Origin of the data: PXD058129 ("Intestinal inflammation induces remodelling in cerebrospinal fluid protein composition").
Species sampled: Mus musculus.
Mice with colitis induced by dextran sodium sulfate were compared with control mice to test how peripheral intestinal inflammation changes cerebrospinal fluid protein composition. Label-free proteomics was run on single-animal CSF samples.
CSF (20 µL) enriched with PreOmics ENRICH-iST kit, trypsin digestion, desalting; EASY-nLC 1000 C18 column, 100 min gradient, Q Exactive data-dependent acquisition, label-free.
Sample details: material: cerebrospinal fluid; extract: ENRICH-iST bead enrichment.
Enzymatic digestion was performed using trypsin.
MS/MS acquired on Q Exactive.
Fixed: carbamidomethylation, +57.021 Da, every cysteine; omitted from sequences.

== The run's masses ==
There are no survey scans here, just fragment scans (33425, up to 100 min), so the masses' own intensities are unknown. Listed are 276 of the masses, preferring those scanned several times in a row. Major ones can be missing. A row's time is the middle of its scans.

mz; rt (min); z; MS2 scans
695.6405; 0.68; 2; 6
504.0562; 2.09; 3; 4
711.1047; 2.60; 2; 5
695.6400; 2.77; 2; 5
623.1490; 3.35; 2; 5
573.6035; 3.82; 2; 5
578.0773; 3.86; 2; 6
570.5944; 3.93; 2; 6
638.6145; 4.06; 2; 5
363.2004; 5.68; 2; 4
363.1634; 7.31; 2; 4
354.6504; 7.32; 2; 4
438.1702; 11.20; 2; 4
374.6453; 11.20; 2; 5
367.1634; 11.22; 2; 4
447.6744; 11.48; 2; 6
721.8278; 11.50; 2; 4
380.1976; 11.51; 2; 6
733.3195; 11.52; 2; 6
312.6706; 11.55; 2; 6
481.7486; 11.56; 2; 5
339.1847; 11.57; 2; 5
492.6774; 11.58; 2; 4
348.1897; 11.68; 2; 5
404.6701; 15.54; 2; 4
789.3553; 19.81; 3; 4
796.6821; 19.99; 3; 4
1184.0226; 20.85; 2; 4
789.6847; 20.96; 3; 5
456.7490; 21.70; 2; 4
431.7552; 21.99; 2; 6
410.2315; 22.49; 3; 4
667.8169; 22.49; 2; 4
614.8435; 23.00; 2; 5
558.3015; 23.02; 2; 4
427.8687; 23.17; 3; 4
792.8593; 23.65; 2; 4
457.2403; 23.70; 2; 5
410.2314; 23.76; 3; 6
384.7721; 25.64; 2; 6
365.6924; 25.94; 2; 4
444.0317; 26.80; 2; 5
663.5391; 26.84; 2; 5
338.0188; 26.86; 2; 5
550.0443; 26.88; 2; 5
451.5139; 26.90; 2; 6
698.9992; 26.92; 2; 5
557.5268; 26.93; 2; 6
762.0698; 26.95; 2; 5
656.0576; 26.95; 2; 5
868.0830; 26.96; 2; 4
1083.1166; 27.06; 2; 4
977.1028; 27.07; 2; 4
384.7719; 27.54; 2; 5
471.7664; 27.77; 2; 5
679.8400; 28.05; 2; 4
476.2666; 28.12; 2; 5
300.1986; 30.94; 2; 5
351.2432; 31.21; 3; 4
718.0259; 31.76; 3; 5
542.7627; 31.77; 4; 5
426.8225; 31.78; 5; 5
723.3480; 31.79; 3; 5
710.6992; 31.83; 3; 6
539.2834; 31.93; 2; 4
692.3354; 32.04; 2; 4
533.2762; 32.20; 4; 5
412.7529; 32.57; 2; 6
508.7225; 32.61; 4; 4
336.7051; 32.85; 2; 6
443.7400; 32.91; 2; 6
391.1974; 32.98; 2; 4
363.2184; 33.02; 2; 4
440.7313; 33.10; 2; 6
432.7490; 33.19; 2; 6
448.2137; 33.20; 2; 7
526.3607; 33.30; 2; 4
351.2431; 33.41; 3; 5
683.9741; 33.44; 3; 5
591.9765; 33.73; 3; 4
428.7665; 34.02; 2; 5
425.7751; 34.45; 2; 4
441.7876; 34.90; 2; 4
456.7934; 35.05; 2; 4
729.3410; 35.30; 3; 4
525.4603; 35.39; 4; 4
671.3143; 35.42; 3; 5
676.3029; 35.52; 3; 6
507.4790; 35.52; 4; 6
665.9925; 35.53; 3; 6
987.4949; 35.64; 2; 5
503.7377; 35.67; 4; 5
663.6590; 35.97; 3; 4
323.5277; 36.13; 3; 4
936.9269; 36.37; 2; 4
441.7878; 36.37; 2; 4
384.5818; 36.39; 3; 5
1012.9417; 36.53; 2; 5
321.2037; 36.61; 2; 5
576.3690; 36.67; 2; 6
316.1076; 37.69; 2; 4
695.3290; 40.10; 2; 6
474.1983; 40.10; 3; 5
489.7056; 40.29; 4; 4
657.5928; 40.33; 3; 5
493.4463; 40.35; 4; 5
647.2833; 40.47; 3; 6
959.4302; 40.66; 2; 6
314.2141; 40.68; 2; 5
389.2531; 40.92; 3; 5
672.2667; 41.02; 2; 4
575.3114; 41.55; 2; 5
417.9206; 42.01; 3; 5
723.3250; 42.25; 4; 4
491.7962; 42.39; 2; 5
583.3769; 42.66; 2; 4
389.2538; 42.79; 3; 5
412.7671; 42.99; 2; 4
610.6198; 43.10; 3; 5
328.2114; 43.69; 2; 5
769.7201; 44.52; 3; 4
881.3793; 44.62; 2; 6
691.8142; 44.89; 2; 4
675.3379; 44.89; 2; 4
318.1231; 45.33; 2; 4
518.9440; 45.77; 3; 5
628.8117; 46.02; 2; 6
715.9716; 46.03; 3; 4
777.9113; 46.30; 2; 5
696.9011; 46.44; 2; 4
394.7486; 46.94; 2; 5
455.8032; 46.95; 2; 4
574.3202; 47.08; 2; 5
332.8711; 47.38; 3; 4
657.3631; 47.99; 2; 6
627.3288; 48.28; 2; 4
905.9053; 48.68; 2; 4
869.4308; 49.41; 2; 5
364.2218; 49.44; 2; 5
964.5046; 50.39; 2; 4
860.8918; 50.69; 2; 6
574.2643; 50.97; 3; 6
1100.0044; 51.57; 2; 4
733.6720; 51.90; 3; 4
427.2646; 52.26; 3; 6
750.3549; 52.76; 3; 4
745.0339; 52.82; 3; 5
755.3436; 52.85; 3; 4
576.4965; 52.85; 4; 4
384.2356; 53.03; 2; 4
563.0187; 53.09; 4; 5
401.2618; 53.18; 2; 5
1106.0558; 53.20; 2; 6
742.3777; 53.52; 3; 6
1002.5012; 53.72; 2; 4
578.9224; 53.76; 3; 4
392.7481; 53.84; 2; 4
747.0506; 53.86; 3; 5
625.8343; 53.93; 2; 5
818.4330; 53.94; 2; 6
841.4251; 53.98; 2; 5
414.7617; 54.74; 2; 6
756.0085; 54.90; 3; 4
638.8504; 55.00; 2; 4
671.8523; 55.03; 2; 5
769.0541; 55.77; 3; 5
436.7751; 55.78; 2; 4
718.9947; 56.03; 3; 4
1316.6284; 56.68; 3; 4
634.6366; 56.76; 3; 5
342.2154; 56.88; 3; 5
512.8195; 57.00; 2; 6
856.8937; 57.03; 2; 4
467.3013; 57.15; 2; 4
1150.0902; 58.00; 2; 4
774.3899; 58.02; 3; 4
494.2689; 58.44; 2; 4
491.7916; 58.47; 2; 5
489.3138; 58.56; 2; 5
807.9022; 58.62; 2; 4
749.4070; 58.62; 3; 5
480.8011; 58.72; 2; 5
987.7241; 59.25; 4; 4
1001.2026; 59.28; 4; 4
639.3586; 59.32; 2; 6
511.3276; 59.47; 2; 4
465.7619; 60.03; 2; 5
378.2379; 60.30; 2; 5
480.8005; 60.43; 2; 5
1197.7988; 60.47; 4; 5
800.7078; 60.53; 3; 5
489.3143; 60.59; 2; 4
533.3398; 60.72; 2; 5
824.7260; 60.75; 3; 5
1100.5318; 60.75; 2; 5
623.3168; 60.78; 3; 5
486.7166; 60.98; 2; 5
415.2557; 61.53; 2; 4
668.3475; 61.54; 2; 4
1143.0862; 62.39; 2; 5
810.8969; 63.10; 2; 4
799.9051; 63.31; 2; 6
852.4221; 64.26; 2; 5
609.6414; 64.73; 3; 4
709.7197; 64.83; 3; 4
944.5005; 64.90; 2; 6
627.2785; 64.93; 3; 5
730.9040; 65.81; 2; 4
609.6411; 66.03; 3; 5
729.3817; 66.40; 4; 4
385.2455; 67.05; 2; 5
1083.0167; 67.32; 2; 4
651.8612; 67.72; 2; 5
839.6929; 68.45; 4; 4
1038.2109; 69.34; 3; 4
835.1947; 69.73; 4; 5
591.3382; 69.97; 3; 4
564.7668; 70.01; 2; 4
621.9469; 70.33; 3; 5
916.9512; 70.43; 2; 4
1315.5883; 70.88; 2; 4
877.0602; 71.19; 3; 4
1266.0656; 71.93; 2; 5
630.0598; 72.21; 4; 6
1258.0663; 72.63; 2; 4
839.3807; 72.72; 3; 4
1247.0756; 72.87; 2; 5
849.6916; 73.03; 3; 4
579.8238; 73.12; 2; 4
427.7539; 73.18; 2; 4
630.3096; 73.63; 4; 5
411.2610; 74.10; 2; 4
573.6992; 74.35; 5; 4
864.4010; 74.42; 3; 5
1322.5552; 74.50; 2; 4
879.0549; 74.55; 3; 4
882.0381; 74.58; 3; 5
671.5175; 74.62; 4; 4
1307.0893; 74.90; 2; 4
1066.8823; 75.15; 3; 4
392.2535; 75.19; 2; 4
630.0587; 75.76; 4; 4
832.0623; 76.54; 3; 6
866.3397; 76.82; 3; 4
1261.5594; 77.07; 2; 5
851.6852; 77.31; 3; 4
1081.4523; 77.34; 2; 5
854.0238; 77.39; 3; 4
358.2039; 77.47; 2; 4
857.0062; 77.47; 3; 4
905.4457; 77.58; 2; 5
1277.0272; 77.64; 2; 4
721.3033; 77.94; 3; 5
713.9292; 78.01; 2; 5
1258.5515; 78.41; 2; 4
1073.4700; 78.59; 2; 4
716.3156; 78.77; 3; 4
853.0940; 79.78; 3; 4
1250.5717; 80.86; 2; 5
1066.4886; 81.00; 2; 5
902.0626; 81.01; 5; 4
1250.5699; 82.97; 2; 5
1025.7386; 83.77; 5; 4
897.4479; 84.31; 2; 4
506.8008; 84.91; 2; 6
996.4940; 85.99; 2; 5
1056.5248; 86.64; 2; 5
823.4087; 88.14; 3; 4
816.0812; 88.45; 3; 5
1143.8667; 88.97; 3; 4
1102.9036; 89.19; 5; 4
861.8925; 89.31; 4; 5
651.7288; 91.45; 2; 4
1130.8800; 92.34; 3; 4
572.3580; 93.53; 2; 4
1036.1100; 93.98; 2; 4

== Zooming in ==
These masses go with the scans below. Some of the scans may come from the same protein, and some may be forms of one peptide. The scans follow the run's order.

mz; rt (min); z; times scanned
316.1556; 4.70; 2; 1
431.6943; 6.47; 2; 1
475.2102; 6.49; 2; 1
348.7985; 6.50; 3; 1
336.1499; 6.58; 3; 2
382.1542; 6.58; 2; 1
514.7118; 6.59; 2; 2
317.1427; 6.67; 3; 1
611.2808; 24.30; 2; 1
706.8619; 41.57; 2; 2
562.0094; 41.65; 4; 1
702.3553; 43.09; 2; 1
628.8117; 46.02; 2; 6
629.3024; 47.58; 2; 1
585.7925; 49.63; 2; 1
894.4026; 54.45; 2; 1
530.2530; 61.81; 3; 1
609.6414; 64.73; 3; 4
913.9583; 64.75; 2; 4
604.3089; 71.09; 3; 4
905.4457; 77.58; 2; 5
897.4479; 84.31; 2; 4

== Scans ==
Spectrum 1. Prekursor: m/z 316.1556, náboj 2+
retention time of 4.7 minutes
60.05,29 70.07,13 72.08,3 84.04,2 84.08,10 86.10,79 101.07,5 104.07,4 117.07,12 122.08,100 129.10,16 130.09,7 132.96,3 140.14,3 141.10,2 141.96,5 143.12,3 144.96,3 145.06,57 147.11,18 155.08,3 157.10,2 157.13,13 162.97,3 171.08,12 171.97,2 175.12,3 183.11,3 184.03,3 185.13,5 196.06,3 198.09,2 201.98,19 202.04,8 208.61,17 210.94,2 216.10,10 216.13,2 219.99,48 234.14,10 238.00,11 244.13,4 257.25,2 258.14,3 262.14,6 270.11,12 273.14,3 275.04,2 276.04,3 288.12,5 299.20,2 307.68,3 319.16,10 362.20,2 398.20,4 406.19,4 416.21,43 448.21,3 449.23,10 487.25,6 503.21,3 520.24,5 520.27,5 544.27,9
Identified fragments: y1 147.11 | y2 262.14 | y3 319.16 | y4 416.21 | y4²⁺ 208.61 | y5 487.25 | y5²⁺ 244.13 | y6 544.27 | b2 145.06 | b3 216.10 | y1-H2O 129.10 | y1-NH3 130.09 | y4-H2O 398.20 | b3-H2O 198.09 | a1 60.05 | a2 117.07 | PGD internal 270.11 | P immonium 70.07 | K-NH3 immonium 84.08
Ranking:
  SGAPGDK: 99%

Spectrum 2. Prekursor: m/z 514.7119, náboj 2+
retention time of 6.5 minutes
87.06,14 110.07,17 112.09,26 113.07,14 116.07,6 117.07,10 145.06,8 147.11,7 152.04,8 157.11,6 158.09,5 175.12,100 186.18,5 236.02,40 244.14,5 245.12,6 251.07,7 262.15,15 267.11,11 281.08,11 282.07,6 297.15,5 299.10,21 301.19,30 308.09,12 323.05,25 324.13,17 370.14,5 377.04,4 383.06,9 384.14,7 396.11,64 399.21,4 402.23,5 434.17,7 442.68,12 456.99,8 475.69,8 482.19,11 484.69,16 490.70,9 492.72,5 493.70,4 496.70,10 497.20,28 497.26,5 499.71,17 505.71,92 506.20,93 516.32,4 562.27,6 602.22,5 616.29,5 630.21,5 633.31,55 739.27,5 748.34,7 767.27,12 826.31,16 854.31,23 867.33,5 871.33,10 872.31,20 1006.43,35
Identified fragments: none made
Ranking: not identified

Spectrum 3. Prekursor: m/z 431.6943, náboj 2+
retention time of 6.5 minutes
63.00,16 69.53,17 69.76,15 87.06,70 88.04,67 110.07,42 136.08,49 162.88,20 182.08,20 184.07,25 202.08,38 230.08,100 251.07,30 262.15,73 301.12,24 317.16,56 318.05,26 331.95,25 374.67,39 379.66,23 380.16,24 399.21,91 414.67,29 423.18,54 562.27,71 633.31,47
Identified fragments: y2 262.15 | y3 399.21 | y4 562.27 | y5 633.31 | y5²⁺ 317.16 | y6²⁺ 374.67 | b2 230.08 | b3 301.12 | a1 87.06 | a2 202.08 | precursor-NH3²⁺ 423.18 | D immonium 88.04 | H immonium 110.07 | Y immonium 136.08
Ranking:
  NDAYHSR: 98%

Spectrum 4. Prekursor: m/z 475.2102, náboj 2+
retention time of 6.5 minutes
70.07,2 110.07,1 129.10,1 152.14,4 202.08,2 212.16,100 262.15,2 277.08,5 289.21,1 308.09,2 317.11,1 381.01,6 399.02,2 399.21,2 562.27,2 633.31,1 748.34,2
Compared with scan 3, the neutral mass is about 87.03 Da heavier. Shared peaks include scan 3's y2, y3, y4 and y5. Moved by the same mass: that scan's b2 to 317.11 (b3 here).
Identified fragments: y2 262.15 | y3 399.21 | y4 562.27 | y5 633.31 | y6 748.34 | b2 202.08 | b3 317.11 | H immonium 110.07
Ranking:
  SNDAYHSR: 90%

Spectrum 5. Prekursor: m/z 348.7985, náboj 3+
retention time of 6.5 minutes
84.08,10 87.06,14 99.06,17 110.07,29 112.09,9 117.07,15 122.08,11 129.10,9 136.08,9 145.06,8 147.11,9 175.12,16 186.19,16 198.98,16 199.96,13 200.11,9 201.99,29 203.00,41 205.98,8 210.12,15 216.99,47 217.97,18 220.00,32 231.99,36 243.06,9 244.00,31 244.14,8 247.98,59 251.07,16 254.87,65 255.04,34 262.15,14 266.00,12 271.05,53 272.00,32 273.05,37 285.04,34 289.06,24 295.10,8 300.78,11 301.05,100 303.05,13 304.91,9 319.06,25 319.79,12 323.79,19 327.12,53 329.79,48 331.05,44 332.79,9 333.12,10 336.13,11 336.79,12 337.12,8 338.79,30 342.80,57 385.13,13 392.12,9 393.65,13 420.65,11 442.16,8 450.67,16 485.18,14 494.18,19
Identified fragments: y1 175.12 | y2 262.15 | y3²⁺ 200.11 | y6²⁺ 393.65 | y7²⁺ 450.67 | y7³⁺ 300.78 | y8²⁺ 494.18 | y8³⁺ 329.79 | b2 145.06 | b7²⁺ 392.12 | y2-H2O 244.14 | y6-NH3²⁺ 385.13 | y7-NH3²⁺ 442.16 | y8-H2O²⁺ 485.18 | a2 117.07 | precursor-H2O³⁺ 342.80 | N immonium 87.06 | H immonium 110.07 | R-NH3 immonium 112.09 | Y immonium 136.08
Ranking:
  GSNDAYHSR and a calcium ion in place of two protons (+37.947 Da), position not fixed by the fragments: 65%

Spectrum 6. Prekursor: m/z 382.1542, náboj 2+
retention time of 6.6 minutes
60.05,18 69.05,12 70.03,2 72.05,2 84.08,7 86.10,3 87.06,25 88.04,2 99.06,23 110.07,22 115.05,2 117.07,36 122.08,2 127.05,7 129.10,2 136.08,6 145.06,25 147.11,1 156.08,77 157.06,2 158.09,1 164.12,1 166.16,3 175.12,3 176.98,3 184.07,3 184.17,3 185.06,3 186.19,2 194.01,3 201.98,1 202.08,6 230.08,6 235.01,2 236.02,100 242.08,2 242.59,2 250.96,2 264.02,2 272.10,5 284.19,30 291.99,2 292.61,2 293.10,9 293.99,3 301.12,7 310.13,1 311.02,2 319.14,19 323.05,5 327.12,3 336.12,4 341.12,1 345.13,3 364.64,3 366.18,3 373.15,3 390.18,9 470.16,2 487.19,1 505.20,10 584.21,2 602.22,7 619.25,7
Identified fragments: y1 156.08 | y2 319.14 | y3 390.18 | y4 505.20 | y5 619.25 | y5²⁺ 310.13 | b2 145.06 | y4-H2O 487.19 | y5-NH3 602.22 | y6-NH3²⁺ 345.13 | b2-H2O 127.05 | a2 117.07 | precursor-H2O²⁺ 373.15 | SN-H2O internal 184.07 | SN internal 202.08 | ND internal 230.08 | NDA internal 301.12 | S immonium 60.05 | N immonium 87.06 | D immonium 88.04 | H immonium 110.07 | Y immonium 136.08
Ranking:
  GSNDAYH: 98%

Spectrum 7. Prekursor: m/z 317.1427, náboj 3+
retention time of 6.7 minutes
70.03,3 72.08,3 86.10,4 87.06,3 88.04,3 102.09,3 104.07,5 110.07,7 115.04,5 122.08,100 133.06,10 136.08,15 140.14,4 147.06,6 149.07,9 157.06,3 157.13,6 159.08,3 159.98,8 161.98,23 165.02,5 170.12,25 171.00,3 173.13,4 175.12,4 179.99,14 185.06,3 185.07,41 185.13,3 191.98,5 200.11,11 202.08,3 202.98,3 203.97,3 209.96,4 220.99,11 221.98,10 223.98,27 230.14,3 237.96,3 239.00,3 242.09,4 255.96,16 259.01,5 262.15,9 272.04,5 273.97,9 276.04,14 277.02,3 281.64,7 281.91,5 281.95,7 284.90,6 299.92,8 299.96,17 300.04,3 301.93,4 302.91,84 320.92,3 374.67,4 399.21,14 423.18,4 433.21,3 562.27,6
Same neutral mass as scan 4, in a different charge state and at about the same time. The peaks in common include that scan's b2, y2, y3 and y4.
Identified fragments: y1 175.12 | y2 262.15 | y3 399.21 | y3²⁺ 200.11 | y4 562.27 | y4²⁺ 281.64 | y6²⁺ 374.67 | b2 202.08 | y7-NH3²⁺ 423.18 | b2-NH3 185.06 | N immonium 87.06 | D immonium 88.04 | H immonium 110.07 | Y immonium 136.08
Ranking:
  SNDAYHSR: 75%

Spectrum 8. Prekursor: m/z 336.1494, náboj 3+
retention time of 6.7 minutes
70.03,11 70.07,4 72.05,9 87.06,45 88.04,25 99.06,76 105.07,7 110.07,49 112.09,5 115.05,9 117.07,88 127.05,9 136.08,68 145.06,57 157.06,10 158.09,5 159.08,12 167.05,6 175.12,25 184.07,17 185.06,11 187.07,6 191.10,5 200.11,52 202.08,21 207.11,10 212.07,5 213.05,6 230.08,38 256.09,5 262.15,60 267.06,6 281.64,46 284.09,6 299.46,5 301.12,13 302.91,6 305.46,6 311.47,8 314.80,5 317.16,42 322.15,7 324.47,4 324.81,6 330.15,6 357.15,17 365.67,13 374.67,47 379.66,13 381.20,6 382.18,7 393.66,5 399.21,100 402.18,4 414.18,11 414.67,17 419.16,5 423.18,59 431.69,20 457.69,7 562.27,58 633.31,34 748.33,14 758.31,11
Compared with scan 4, the neutral mass is about 57.02 Da heavier. The peaks in common include that scan's y2, y3, y4, y5 and y6.
Identified fragments: y1 175.12 | y2 262.15 | y3 399.21 | y3²⁺ 200.11 | y4 562.27 | y4²⁺ 281.64 | y5 633.31 | y5²⁺ 317.16 | y6 748.33 | y6²⁺ 374.67 | y7²⁺ 431.69 | b2 145.06 | y1-NH3 158.09 | y3-H2O 381.20 | y3-NH3 382.18 | y3-H2O²⁺ 191.10 | y6-H2O²⁺ 365.67 | y7-NH3²⁺ 423.18 | b2-H2O 127.05 | a2 117.07 | precursor-H2O³⁺ 330.15 | DA-CO internal 159.08 | SN-H2O internal 184.07 | DA internal 187.07 | SN internal 202.08 | ND internal 230.08 | NDA internal 301.12 | N immonium 87.06 | D immonium 88.04 | H immonium 110.07 | R-NH3 immonium 112.09 | Y immonium 136.08
Ranking:
  GSNDAYHSR: 99%

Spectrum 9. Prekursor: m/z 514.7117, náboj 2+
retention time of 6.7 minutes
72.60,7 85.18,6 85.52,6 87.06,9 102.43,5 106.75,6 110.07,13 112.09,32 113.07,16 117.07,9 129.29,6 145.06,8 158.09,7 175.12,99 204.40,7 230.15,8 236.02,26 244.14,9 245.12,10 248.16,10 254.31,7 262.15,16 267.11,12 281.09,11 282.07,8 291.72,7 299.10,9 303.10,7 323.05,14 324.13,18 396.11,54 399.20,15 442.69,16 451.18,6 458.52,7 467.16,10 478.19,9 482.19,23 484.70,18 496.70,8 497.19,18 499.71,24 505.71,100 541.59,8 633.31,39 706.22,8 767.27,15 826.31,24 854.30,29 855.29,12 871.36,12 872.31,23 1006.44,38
Compared with scan 8, the neutral mass is about 21.98 Da heavier. The peaks in common include that scan's b2, y1, y2 and y5. Shifted by that mass, divided by the ion's charge: scan 8's y7²⁺ to 442.69.
Identified fragments: y1 175.12 | y2 262.15 | y5 633.31 | y7²⁺ 442.69 | b2 145.06 | b4 396.11 | b7 767.27 | b8 854.30 | y1-NH3 158.09 | y2-H2O 244.14 | y2-NH3 245.12 | a2 117.07 | a8 826.31 | precursor-H2O²⁺ 505.71 | N immonium 87.06 | H immonium 110.07 | R-NH3 immonium 112.09
Ranking:
  GSNDAYHSR and a sodium ion in place of a proton (+21.982 Da), position not fixed by the fragments: 90%

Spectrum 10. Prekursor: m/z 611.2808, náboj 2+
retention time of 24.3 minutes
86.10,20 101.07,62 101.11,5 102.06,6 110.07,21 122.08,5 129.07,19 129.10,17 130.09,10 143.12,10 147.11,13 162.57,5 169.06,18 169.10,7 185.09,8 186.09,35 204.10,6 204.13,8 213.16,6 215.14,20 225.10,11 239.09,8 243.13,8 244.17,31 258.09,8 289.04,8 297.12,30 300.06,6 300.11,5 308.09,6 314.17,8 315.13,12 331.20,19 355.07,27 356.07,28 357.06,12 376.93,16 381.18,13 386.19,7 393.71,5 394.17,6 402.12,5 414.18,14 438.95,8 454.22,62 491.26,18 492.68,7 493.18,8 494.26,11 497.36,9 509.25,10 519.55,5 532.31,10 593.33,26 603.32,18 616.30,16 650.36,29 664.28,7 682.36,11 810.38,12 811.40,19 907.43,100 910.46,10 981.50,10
Identified fragments: y1 147.11 | y2 244.17 | y3 331.20 | y4 494.26 | y5 593.33 | y6 650.36 | y7 810.38 | y8 907.43 | y8²⁺ 454.22 | b3 315.13 | y1-H2O 129.10 | y1-NH3 130.09 | y3-NH3 314.17 | y9-H2O²⁺ 509.25 | b2-H2O 169.06 | b3-H2O 297.12 | b4-H2O 394.17 | a1 102.06 | SP internal 185.09 | GQ internal 186.09 | PC internal 258.09 | PCGV internal 414.18 | PCGVYS internal 664.28 | Q immonium 101.07 | K immonium 101.11
Ranking:
  EGQPCGVYSPK: 99%

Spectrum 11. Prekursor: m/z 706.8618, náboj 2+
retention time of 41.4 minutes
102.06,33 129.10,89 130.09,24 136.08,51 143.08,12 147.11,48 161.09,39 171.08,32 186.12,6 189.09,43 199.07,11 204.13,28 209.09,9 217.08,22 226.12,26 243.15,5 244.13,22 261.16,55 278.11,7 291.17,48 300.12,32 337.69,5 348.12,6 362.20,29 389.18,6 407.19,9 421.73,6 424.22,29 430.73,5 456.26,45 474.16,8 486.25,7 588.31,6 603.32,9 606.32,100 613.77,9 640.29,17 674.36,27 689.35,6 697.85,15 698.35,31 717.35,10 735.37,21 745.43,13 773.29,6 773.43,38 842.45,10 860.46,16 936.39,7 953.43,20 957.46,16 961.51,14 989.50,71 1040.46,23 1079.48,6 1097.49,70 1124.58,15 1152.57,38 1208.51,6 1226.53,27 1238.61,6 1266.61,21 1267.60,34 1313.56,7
Identified fragments: y1 147.11 | y2 261.16 | y3 424.22 | y5 640.29 | y8 957.46 | b4 456.26 | b5 603.32 | b6 674.36 | b6²⁺ 337.69 | b7 773.43 | b8 860.46 | b8²⁺ 430.73 | b9 989.50 | b10 1152.57 | b11 1266.61 | y1-H2O 129.10 | y1-NH3 130.09 | y2-H2O 243.15 | y2-NH3 244.13 | y3-NH3 407.19 | b8-H2O 842.45 | b8-H2O²⁺ 421.73 | b9-H2O²⁺ 486.25 | a7 745.43 | a9 961.51 | a11 1238.61 | precursor-H2O²⁺ 697.85 | precursor-NH3²⁺ 698.35 | SE-CO internal 189.09 | SE-H2O internal 199.07 | SE internal 217.08 | YN internal 278.11 | E immonium 102.06 | Y immonium 136.08
Ranking:
  RALDFAVSEYNK: 99%

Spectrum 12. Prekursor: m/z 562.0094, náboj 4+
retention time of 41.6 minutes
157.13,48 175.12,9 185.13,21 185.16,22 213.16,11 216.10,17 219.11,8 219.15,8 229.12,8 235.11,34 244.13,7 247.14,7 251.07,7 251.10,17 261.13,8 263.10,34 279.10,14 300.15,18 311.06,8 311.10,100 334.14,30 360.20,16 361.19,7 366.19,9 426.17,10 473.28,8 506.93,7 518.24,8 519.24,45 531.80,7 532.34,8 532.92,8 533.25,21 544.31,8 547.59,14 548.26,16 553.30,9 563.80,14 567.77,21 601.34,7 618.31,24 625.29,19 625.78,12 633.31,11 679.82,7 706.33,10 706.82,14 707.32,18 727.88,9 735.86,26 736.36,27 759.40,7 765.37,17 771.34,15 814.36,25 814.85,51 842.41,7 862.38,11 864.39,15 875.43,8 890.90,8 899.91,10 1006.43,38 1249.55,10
Identified fragments: y1 175.12 | y5 633.31 | y7 862.38 | y9 1006.43 | y10²⁺ 567.77 | y11 1249.55 | y11²⁺ 625.29 | y12²⁺ 706.82 | y13²⁺ 771.34 | y14²⁺ 814.85 | y15²⁺ 864.39 | y16²⁺ 899.91 | b2 185.13 | b3 300.15 | y16-H2O²⁺ 890.90 | a2 157.13 | DFA internal 334.14 | y12²⁺ M+1 707.32
Ranking:
  ALDFAVSEYN[Deamidated]KGSNDAYHSR: 98%

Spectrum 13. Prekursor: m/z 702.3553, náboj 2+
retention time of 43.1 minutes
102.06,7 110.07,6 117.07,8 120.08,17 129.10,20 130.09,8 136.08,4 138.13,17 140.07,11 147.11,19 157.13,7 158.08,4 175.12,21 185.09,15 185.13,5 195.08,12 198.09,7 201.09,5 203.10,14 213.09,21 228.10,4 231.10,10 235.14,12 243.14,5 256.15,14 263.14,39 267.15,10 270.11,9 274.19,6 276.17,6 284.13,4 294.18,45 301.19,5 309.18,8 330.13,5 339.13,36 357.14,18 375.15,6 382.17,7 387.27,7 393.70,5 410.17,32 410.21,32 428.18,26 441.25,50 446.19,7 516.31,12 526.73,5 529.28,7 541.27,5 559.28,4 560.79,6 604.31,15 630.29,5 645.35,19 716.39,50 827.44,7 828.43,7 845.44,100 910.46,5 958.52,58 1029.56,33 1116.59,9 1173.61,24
Identified fragments: y1 175.12 | y2 274.19 | y3 387.27 | y4 516.31 | y5 645.35 | y6 716.39 | y7 845.44 | y8 958.52 | y9 1029.56 | y10 1116.59 | y11 1173.61 | b2 231.10 | b4 375.15 | b5 446.19 | b6 559.28 | b2-H2O 213.09 | b3-H2O 270.11 | b4-H2O 357.14 | b5-H2O 428.18 | b6-H2O 541.27 | a1 102.06 | a2 203.10 | AI-CO internal 157.13 | AI internal 185.13 | EA internal 201.09 | IE internal 243.14 | EAE internal 330.13
Ranking:
  ETGSAIEAEELVR: 99%

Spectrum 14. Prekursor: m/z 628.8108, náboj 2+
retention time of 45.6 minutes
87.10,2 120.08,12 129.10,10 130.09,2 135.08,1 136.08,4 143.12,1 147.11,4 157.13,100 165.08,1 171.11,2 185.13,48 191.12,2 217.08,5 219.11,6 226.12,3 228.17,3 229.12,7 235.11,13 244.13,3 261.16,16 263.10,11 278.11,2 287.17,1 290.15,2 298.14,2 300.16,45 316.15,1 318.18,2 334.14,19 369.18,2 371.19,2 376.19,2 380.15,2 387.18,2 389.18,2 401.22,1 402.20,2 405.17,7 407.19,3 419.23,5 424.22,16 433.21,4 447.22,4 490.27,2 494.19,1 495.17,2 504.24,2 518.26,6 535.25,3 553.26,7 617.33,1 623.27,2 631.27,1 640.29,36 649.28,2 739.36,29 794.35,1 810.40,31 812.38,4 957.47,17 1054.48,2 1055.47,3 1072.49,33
Compared with scan 11, the neutral mass is about 156.10 Da lighter. The peaks in common include scan 11's y1, y2, y3, y5 and y8. Shifted by that mass: scan 11's b4 to 300.16 (b3 here), b5 to 447.22 (b4 here), b6 to 518.26 (b5 here), b7 to 617.33 (b6 here).
Identified fragments: y1 147.11 | y2 261.16 | y3 424.22 | y4 553.26 | y5 640.29 | y6 739.36 | y7 810.40 | y8 957.47 | y9 1072.49 | b2 185.13 | b3 300.16 | b4 447.22 | b5 518.26 | b6 617.33 | y1-H2O 129.10 | y1-NH3 130.09 | y2-NH3 244.13 | y3-NH3 407.19 | y4-H2O 535.25 | y5-NH3 623.27 | y9-H2O 1054.48 | y9-NH3 1055.47 | a2 157.13 | a4 419.23 | a5 490.27 | AV-CO internal 143.12 | AV internal 171.11 | FA-CO internal 191.12 | SE internal 217.08 | FA internal 219.11 | LD internal 229.12 | DF-CO internal 235.11 | DF internal 263.10 | YN internal 278.11 | VSE-H2O internal 298.14 | VSE internal 316.15 | FAV internal 318.18 | DFA internal 334.14 | LDF internal 376.19 | SEY internal 380.15 | AVSE internal 387.18 | DFAV internal 433.21 | SEYN internal 494.19 | F immonium 120.08 | Y immonium 136.08
Ranking:
  ALDFAVSEYNK: 99%

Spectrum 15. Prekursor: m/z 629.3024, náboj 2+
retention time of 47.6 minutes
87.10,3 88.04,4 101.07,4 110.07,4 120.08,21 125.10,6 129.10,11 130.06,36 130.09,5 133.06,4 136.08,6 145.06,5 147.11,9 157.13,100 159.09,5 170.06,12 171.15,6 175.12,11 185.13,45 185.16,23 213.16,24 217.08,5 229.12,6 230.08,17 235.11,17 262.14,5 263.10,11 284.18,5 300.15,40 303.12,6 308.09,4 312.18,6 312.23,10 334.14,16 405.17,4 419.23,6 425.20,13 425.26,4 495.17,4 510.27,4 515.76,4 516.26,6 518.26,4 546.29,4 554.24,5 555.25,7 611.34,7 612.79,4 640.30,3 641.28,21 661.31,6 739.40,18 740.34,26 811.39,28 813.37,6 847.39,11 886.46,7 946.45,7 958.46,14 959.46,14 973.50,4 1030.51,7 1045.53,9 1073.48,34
Compared with scan 14, this peptide measures about 0.98 Da heavier. Shared peaks include that scan's b2, b3, b5 and y1. Shifted by that mass: that scan's y2 to 262.14, y3 to 425.20, y4 to 554.24, y5 to 641.28, y6 to 740.34.
Identified fragments: y1 147.11 | y2 262.14 | y3 425.20 | y4 554.24 | y5 641.28 | y6 740.34 | y7 811.39 | y8 958.46 | y9 1073.48 | b2 185.13 | b3 300.15 | b5 518.26 | y1-H2O 129.10 | y1-NH3 130.09 | a2 157.13 | SE internal 217.08 | LD internal 229.12 | DF-CO internal 235.11 | DF internal 263.10 | DFA internal 334.14 | SEYN[Deamidated] internal 495.17 | D immonium 88.04 | F immonium 120.08 | Y immonium 136.08 | y8 M+1 959.46
Ranking:
  ALDFAVSEYN[Deamidated]K: 99%

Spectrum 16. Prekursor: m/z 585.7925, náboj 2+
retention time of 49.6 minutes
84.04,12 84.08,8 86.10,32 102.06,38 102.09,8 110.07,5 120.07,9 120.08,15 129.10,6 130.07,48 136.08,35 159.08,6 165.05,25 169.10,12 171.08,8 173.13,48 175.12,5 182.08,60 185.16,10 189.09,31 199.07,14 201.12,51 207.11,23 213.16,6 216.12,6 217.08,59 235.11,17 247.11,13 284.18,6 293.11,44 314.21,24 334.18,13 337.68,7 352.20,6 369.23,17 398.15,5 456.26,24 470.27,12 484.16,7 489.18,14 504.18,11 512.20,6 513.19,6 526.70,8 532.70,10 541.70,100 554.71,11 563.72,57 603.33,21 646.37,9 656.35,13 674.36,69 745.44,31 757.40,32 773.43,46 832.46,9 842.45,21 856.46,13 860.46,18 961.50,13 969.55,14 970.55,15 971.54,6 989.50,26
Against scan 11, the neutral mass is about 242.14 Da lighter. The peaks in common include scan 11's b4, b5, b6, b6²⁺, b7, b8 and b9. Shifted by that mass: scan 11's y3 to 182.08 (y1 here), y5 to 398.15 (y3 here).
Identified fragments: y1 182.08 | y3 398.15 | b4 456.26 | b5 603.33 | b6 674.36 | b6²⁺ 337.68 | b7 773.43 | b8 860.46 | b9 989.50 | y2-H2O 293.11 | b6-H2O 656.35 | b8-H2O 842.45 | a6 646.37 | a7 745.44 | a8 832.46 | a9 961.50 | E-H2O immonium 84.04 | L/I immonium 86.10 | E immonium 102.06 | F immonium 120.08 | Y immonium 136.08
Ranking:
  RALDFAVSEY: 99%

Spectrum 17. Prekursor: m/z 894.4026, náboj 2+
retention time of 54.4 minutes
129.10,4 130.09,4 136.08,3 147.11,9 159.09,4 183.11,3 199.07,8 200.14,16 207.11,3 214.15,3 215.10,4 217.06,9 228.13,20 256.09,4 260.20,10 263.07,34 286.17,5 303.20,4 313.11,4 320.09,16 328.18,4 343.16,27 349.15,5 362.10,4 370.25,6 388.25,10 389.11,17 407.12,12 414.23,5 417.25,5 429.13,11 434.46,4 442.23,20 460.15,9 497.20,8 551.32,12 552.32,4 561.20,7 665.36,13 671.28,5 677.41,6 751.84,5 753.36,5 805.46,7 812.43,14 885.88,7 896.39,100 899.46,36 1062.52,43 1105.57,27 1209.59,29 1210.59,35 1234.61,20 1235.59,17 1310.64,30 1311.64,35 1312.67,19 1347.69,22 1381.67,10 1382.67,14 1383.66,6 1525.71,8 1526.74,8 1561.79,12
Identified fragments: y1 147.11 | y2 260.20 | y3 388.25 | y4 551.32 | y5 665.36 | y6 812.43 | y7 899.46 | y8 1062.52 | y9 1209.59 | y10 1310.64 | y11 1381.67 | b2 263.07 | b3 320.09 | b4 407.12 | y1-H2O 129.10 | y1-NH3 130.09 | y3-H2O 370.25 | b2-CH4SO 199.07 | b3-CH4SO 256.09 | b4-H2O 389.11 | b5-H2O 460.15 | b6-H2O 561.20 | precursor-NH3²⁺ 885.88 | SFN internal 349.15 | Y immonium 136.08 | y9 M+1 1210.59 | y10 M+1 1311.64 | y11 M+1 1382.67
Ranking:
  M[Oxidation]DGSATFYSFNYQIK: 99%

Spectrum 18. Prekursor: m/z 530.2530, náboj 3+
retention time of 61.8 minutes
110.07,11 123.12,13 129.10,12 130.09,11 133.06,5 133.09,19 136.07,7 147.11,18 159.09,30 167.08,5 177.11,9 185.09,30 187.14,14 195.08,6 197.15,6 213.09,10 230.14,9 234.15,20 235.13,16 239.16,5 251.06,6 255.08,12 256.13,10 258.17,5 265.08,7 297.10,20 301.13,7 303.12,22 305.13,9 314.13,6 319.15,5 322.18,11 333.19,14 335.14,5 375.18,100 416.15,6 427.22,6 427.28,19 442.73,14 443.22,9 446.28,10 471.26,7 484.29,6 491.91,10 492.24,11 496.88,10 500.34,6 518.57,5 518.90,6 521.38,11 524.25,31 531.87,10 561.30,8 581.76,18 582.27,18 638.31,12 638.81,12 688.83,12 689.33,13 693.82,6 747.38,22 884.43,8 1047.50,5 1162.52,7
Identified fragments: y1 147.11 | y2 333.19 | y3 446.28 | y4 561.30 | y5 747.38 | y6 884.43 | y6²⁺ 442.73 | y7 1047.50 | y7²⁺ 524.25 | y8 1162.52 | y8²⁺ 581.76 | y9²⁺ 638.31 | y10²⁺ 688.83 | y11³⁺ 491.91 | b2 213.09 | b3 314.13 | b4 427.22 | y1-H2O 129.10 | y1-NH3 130.09 | b2-H2O 195.08 | a2 185.09 | H immonium 110.07 | Y immonium 136.07 | W immonium 159.09 | y11³⁺ M+1 492.24 | y8²⁺ M+1 582.27 | y9²⁺ M+1 638.81 | y10²⁺ M+1 689.33
Ranking:
  DPTLDYHWDLWK: 99%

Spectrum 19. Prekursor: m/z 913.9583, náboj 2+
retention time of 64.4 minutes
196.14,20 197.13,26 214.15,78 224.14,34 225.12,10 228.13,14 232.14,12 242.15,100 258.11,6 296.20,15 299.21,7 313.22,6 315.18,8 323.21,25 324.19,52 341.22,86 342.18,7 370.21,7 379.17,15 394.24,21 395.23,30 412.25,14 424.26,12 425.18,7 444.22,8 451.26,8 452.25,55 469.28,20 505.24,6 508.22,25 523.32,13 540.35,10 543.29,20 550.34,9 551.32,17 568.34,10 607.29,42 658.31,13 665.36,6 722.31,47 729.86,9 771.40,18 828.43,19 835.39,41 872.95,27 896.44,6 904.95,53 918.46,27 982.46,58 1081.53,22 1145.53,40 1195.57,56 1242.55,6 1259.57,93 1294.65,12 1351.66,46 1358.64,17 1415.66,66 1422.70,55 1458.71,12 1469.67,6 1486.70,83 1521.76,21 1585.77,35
Identified fragments: y2 232.14 | y3 379.17 | y4 508.22 | y5 607.29 | y6 722.31 | y7 835.39 | y8 982.46 | y9 1145.53 | y10 1259.57 | y11 1358.64 | y12 1415.66 | y13 1486.70 | y14 1585.77 | b2 242.15 | b3 341.22 | b4 412.25 | b5 469.28 | b6 568.34 | y3-CH4SO 315.18 | y4-CH4SO 444.22 | y5-CH4SO 543.29 | y6-CH4SO 658.31 | y7-CH4SO 771.40 | y8-CH4SO 918.46 | y9-CH4SO 1081.53 | y10-CH4SO 1195.57 | y10-NH3 1242.55 | y11-CH4SO 1294.65 | y12-CH4SO 1351.66 | y13-CH4SO 1422.70 | y13-NH3 1469.67 | y14-CH4SO 1521.76 | b2-H2O 224.14 | b2-NH3 225.12 | b3-H2O 323.21 | b3-NH3 324.19 | b4-H2O 394.24 | b4-NH3 395.23 | b5-H2O 451.26 | b5-NH3 452.25 | b6-H2O 550.34 | b6-NH3 551.32 | b7-NH3 665.36 | b8-NH3 828.43 | a2 214.15 | a3 313.22 | a6 540.35 | precursor-H2O²⁺ 904.95 | VAG internal 228.13 | AGVN internal 342.18 | NYF internal 425.18
Ranking:
  QLVAGVNYFLDVEM[Oxidation]GR: 99%

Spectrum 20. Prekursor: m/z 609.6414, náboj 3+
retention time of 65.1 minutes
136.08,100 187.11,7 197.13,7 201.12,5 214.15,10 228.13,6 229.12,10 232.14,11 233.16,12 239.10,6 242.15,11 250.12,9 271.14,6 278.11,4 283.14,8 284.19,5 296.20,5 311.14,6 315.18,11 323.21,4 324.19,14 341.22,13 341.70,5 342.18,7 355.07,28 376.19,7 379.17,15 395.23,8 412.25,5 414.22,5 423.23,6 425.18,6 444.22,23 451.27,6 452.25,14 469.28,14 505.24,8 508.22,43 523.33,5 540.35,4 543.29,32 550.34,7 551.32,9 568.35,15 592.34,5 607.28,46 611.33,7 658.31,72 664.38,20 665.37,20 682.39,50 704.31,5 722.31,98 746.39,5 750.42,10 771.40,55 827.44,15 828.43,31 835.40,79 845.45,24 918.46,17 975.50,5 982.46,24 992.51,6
The same neutral mass as scan 19, in a different charge state. The peaks in common include that scan's b6, y2, y3, y4, y5, y6, y7 and y8.
Identified fragments: y2 232.14 | y3 379.17 | y4 508.22 | y5 607.28 | y6 722.31 | y7 835.40 | y8 982.46 | b2 242.15 | b3 341.22 | b4 412.25 | b5 469.28 | b6 568.35 | b7 682.39 | b8 845.45 | b9 992.51 | y3-CH4SO 315.18 | y4-CH4SO 444.22 | y5-CH4SO 543.29 | y6-CH4SO 658.31 | y6-H2O 704.31 | y7-CH4SO 771.40 | y8-CH4SO 918.46 | b3-H2O 323.21 | b3-NH3 324.19 | b4-NH3 395.23 | b5-H2O 451.27 | b5-NH3 452.25 | b6-H2O 550.34 | b6-NH3 551.32 | b7-H2O 664.38 | b8-H2O 827.44 | b8-NH3 828.43 | b9-NH3 975.50 | a2 214.15 | a6 540.35 | LD-CO internal 201.12 | VAG internal 228.13 | LD internal 229.12 | NY-CO internal 250.12 | GVN internal 271.14 | NY internal 278.11 | YF-CO internal 283.14 | YF internal 311.14 | AGVN internal 342.18 | FLD internal 376.19 | NYF internal 425.18 | Y immonium 136.08
Ranking:
  QLVAGVNYFLDVEM[Oxidation]GR: 99%

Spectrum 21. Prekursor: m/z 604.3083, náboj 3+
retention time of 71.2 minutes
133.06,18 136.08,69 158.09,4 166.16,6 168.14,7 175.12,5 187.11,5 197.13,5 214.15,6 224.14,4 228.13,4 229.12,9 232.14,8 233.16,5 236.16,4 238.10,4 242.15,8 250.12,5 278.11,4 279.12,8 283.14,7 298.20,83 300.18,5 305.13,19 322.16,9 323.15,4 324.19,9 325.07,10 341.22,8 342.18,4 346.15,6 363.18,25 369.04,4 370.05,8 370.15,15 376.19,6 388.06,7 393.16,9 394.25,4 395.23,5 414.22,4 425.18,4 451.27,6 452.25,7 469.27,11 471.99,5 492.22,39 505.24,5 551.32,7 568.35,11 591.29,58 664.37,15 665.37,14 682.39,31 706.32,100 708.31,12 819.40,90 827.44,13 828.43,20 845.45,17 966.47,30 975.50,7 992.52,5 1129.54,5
Against scan 19, the neutral mass is about 16.00 Da lighter. Recurring here: that scan's b2, b3, b5, b6 and y2. Shifted by that mass: scan 19's y3 to 363.18, y4 to 492.22, y5 to 591.29, y6 to 706.32, y7 to 819.40.
Identified fragments: y1 175.12 | y2 232.14 | y3 363.18 | y4 492.22 | y5 591.29 | y6 706.32 | y7 819.40 | y8 966.47 | y9 1129.54 | b2 242.15 | b3 341.22 | b5 469.27 | b6 568.35 | b7 682.39 | b8 845.45 | b9 992.52 | y1-NH3 158.09 | y3-NH3 346.15 | y4-NH3²⁺ 238.10 | b2-H2O 224.14 | b3-NH3 324.19 | b4-H2O 394.25 | b4-NH3 395.23 | b5-H2O 451.27 | b5-NH3 452.25 | b6-NH3 551.32 | b7-H2O 664.37 | b8-H2O 827.44 | b8-NH3 828.43 | a2 214.15 | VAG internal 228.13 | LD internal 229.12 | NY-CO internal 250.12 | NY internal 278.11 | AGVN internal 342.18 | FLD internal 376.19 | NYF internal 425.18 | Y immonium 136.08
Ranking:
  QLVAGVNYFLDVEMGR: 99%

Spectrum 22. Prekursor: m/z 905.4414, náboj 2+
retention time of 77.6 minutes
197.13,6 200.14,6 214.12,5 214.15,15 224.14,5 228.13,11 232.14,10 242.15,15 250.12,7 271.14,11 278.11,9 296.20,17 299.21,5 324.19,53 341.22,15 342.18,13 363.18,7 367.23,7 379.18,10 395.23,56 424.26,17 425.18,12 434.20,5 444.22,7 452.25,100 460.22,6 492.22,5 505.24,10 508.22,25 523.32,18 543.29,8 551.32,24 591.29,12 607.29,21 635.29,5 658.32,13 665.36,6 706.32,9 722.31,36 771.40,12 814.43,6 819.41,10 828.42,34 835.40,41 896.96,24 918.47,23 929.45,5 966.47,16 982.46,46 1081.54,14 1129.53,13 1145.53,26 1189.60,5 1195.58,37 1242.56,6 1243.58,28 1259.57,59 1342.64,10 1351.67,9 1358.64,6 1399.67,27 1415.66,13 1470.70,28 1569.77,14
Against scan 19, the neutral mass is about 17.03 Da lighter. Shared peaks include that scan's y5, y6, y7, y8, y9, y10, y11 and y12. Shifted by that mass: that scan's b3 to 324.19, b4 to 395.23, b5 to 452.25, b6 to 551.32.
Identified fragments: y2 232.14 | y3 379.18 | y4 508.22 | y5 607.29 | y6 722.31 | y7 835.40 | y8 982.46 | y9 1145.53 | y10 1259.57 | y11 1358.64 | y12 1415.66 | b3 324.19 | b4 395.23 | b5 452.25 | b6 551.32 | b7 665.36 | b8 828.42 | y4-CH4SO 444.22 | y5-CH4SO 543.29 | y6-CH4SO 658.32 | y7-CH4SO 771.40 | y8-CH4SO 918.47 | y10-CH4SO 1195.58 | y12-CH4SO 1351.67 | a2 197.13 | a3 296.20 | a4 367.23 | a5 424.26 | a6 523.32 | VN internal 214.12 | VAG internal 228.13 | NY-CO internal 250.12 | GVN internal 271.14 | NY internal 278.11 | LVAG internal 341.22 | AGVN internal 342.18 | NYF internal 425.18 | GVNY internal 434.20
Ranking:
  [Gln->pyro-Glu]-QLVAGVNYFLDVEM[Oxidation]GR: 99%

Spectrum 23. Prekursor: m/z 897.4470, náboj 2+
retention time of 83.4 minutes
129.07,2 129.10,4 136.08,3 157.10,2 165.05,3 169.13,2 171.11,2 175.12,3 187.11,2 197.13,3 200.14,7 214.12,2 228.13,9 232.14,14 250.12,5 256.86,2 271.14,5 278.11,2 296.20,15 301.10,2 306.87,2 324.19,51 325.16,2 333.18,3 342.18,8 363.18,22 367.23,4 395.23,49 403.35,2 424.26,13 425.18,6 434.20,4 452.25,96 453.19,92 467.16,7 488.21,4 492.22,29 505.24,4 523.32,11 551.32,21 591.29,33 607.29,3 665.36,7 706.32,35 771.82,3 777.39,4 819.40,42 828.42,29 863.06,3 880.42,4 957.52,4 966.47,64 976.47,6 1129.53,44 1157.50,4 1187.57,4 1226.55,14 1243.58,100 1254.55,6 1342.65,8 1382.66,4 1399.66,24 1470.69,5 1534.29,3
Relative to scan 22, the neutral mass is about 15.99 Da lighter. Shared peaks include scan 22's b3, b4, b5, b6, b7, b8 and y2. Moved by the same mass: that scan's y3 to 363.18, y4 to 492.22, y5 to 591.29, y6 to 706.32, y7 to 819.40.
Identified fragments: y1 175.12 | y2 232.14 | y3 363.18 | y4 492.22 | y5 591.29 | y6 706.32 | y7 819.40 | y8 966.47 | y9 1129.53 | y10 1243.58 | y11 1342.65 | y12 1399.66 | y13 1470.69 | b3 324.19 | b4 395.23 | b5 452.25 | b6 551.32 | b7 665.36 | b8 828.42 | y10-NH3 1226.55 | a2 197.13 | a3 296.20 | a4 367.23 | a5 424.26 | a6 523.32 | AG internal 129.07 | GV-CO internal 129.10 | GV internal 157.10 | VA internal 171.11 | VN internal 214.12 | VAG internal 228.13 | NY-CO internal 250.12 | GVN internal 271.14 | NY internal 278.11 | AGVN internal 342.18 | NYF internal 425.18 | GVNY internal 434.20 | Y immonium 136.08
Ranking:
  [Gln->pyro-Glu]-QLVAGVNYFLDVEMGR: 99%

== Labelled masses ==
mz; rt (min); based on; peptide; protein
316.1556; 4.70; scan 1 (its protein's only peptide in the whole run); SGAPGDK; Pik3ip1 (rests on one peptide)
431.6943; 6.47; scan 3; NDAYHSR; Cst3
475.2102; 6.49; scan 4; SNDAYHSR; Cst3
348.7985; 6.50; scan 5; GSNDAYHSR and a calcium ion in place of two protons (+37.947 Da), position not fixed by the fragments (uncertain); Cst3, if the peptide is right
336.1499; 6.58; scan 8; GSNDAYHSR; Cst3
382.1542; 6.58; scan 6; GSNDAYH; Cst3
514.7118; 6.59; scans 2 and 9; GSNDAYHSR with a sodium ion in place of a proton (+21.982 Da) (unlocalised); Cst3
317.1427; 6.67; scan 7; SNDAYHSR (uncertain); Cst3, if the peptide is right
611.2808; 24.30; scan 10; EGQPCGVYSPK; Igfbp6
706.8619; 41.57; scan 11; RALDFAVSEYNK; Cst3
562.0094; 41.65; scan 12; ALDFAVSEYN[Deamidated]KGSNDAYHSR; Cst3
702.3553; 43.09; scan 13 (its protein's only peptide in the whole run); ETGSAIEAEELVR; Cspg5 (rests on one peptide)
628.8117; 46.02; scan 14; ALDFAVSEYNK; Cst3
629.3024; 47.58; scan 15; ALDFAVSEYN[Deamidated]K; Cst3
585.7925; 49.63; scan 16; RALDFAVSEY; Cst3
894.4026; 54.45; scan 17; M[Oxidation]DGSATFYSFNYQIK; Kng2
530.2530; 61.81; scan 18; DPTLDYHWDLWK; Ctss
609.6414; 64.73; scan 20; QLVAGVNYFLDVEM[Oxidation]GR; Cst3
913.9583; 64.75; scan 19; QLVAGVNYFLDVEM[Oxidation]GR; Cst3
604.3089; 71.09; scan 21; QLVAGVNYFLDVEMGR; Cst3
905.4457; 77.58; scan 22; [Gln->pyro-Glu]-QLVAGVNYFLDVEM[Oxidation]GR; Cst3
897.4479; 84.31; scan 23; [Gln->pyro-Glu]-QLVAGVNYFLDVEMGR; Cst3

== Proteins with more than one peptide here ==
- Scans 3, 4, 6, 8, 9, 11, 12, 14, 15, 16, 19, 20, 21, 22 and 23: 9 peptides of Cystatin-C (Cst3, P21460). These scans cover residues 45-65 and 75-90 of its 140 residues. Scans 5 and 7 may belong here too.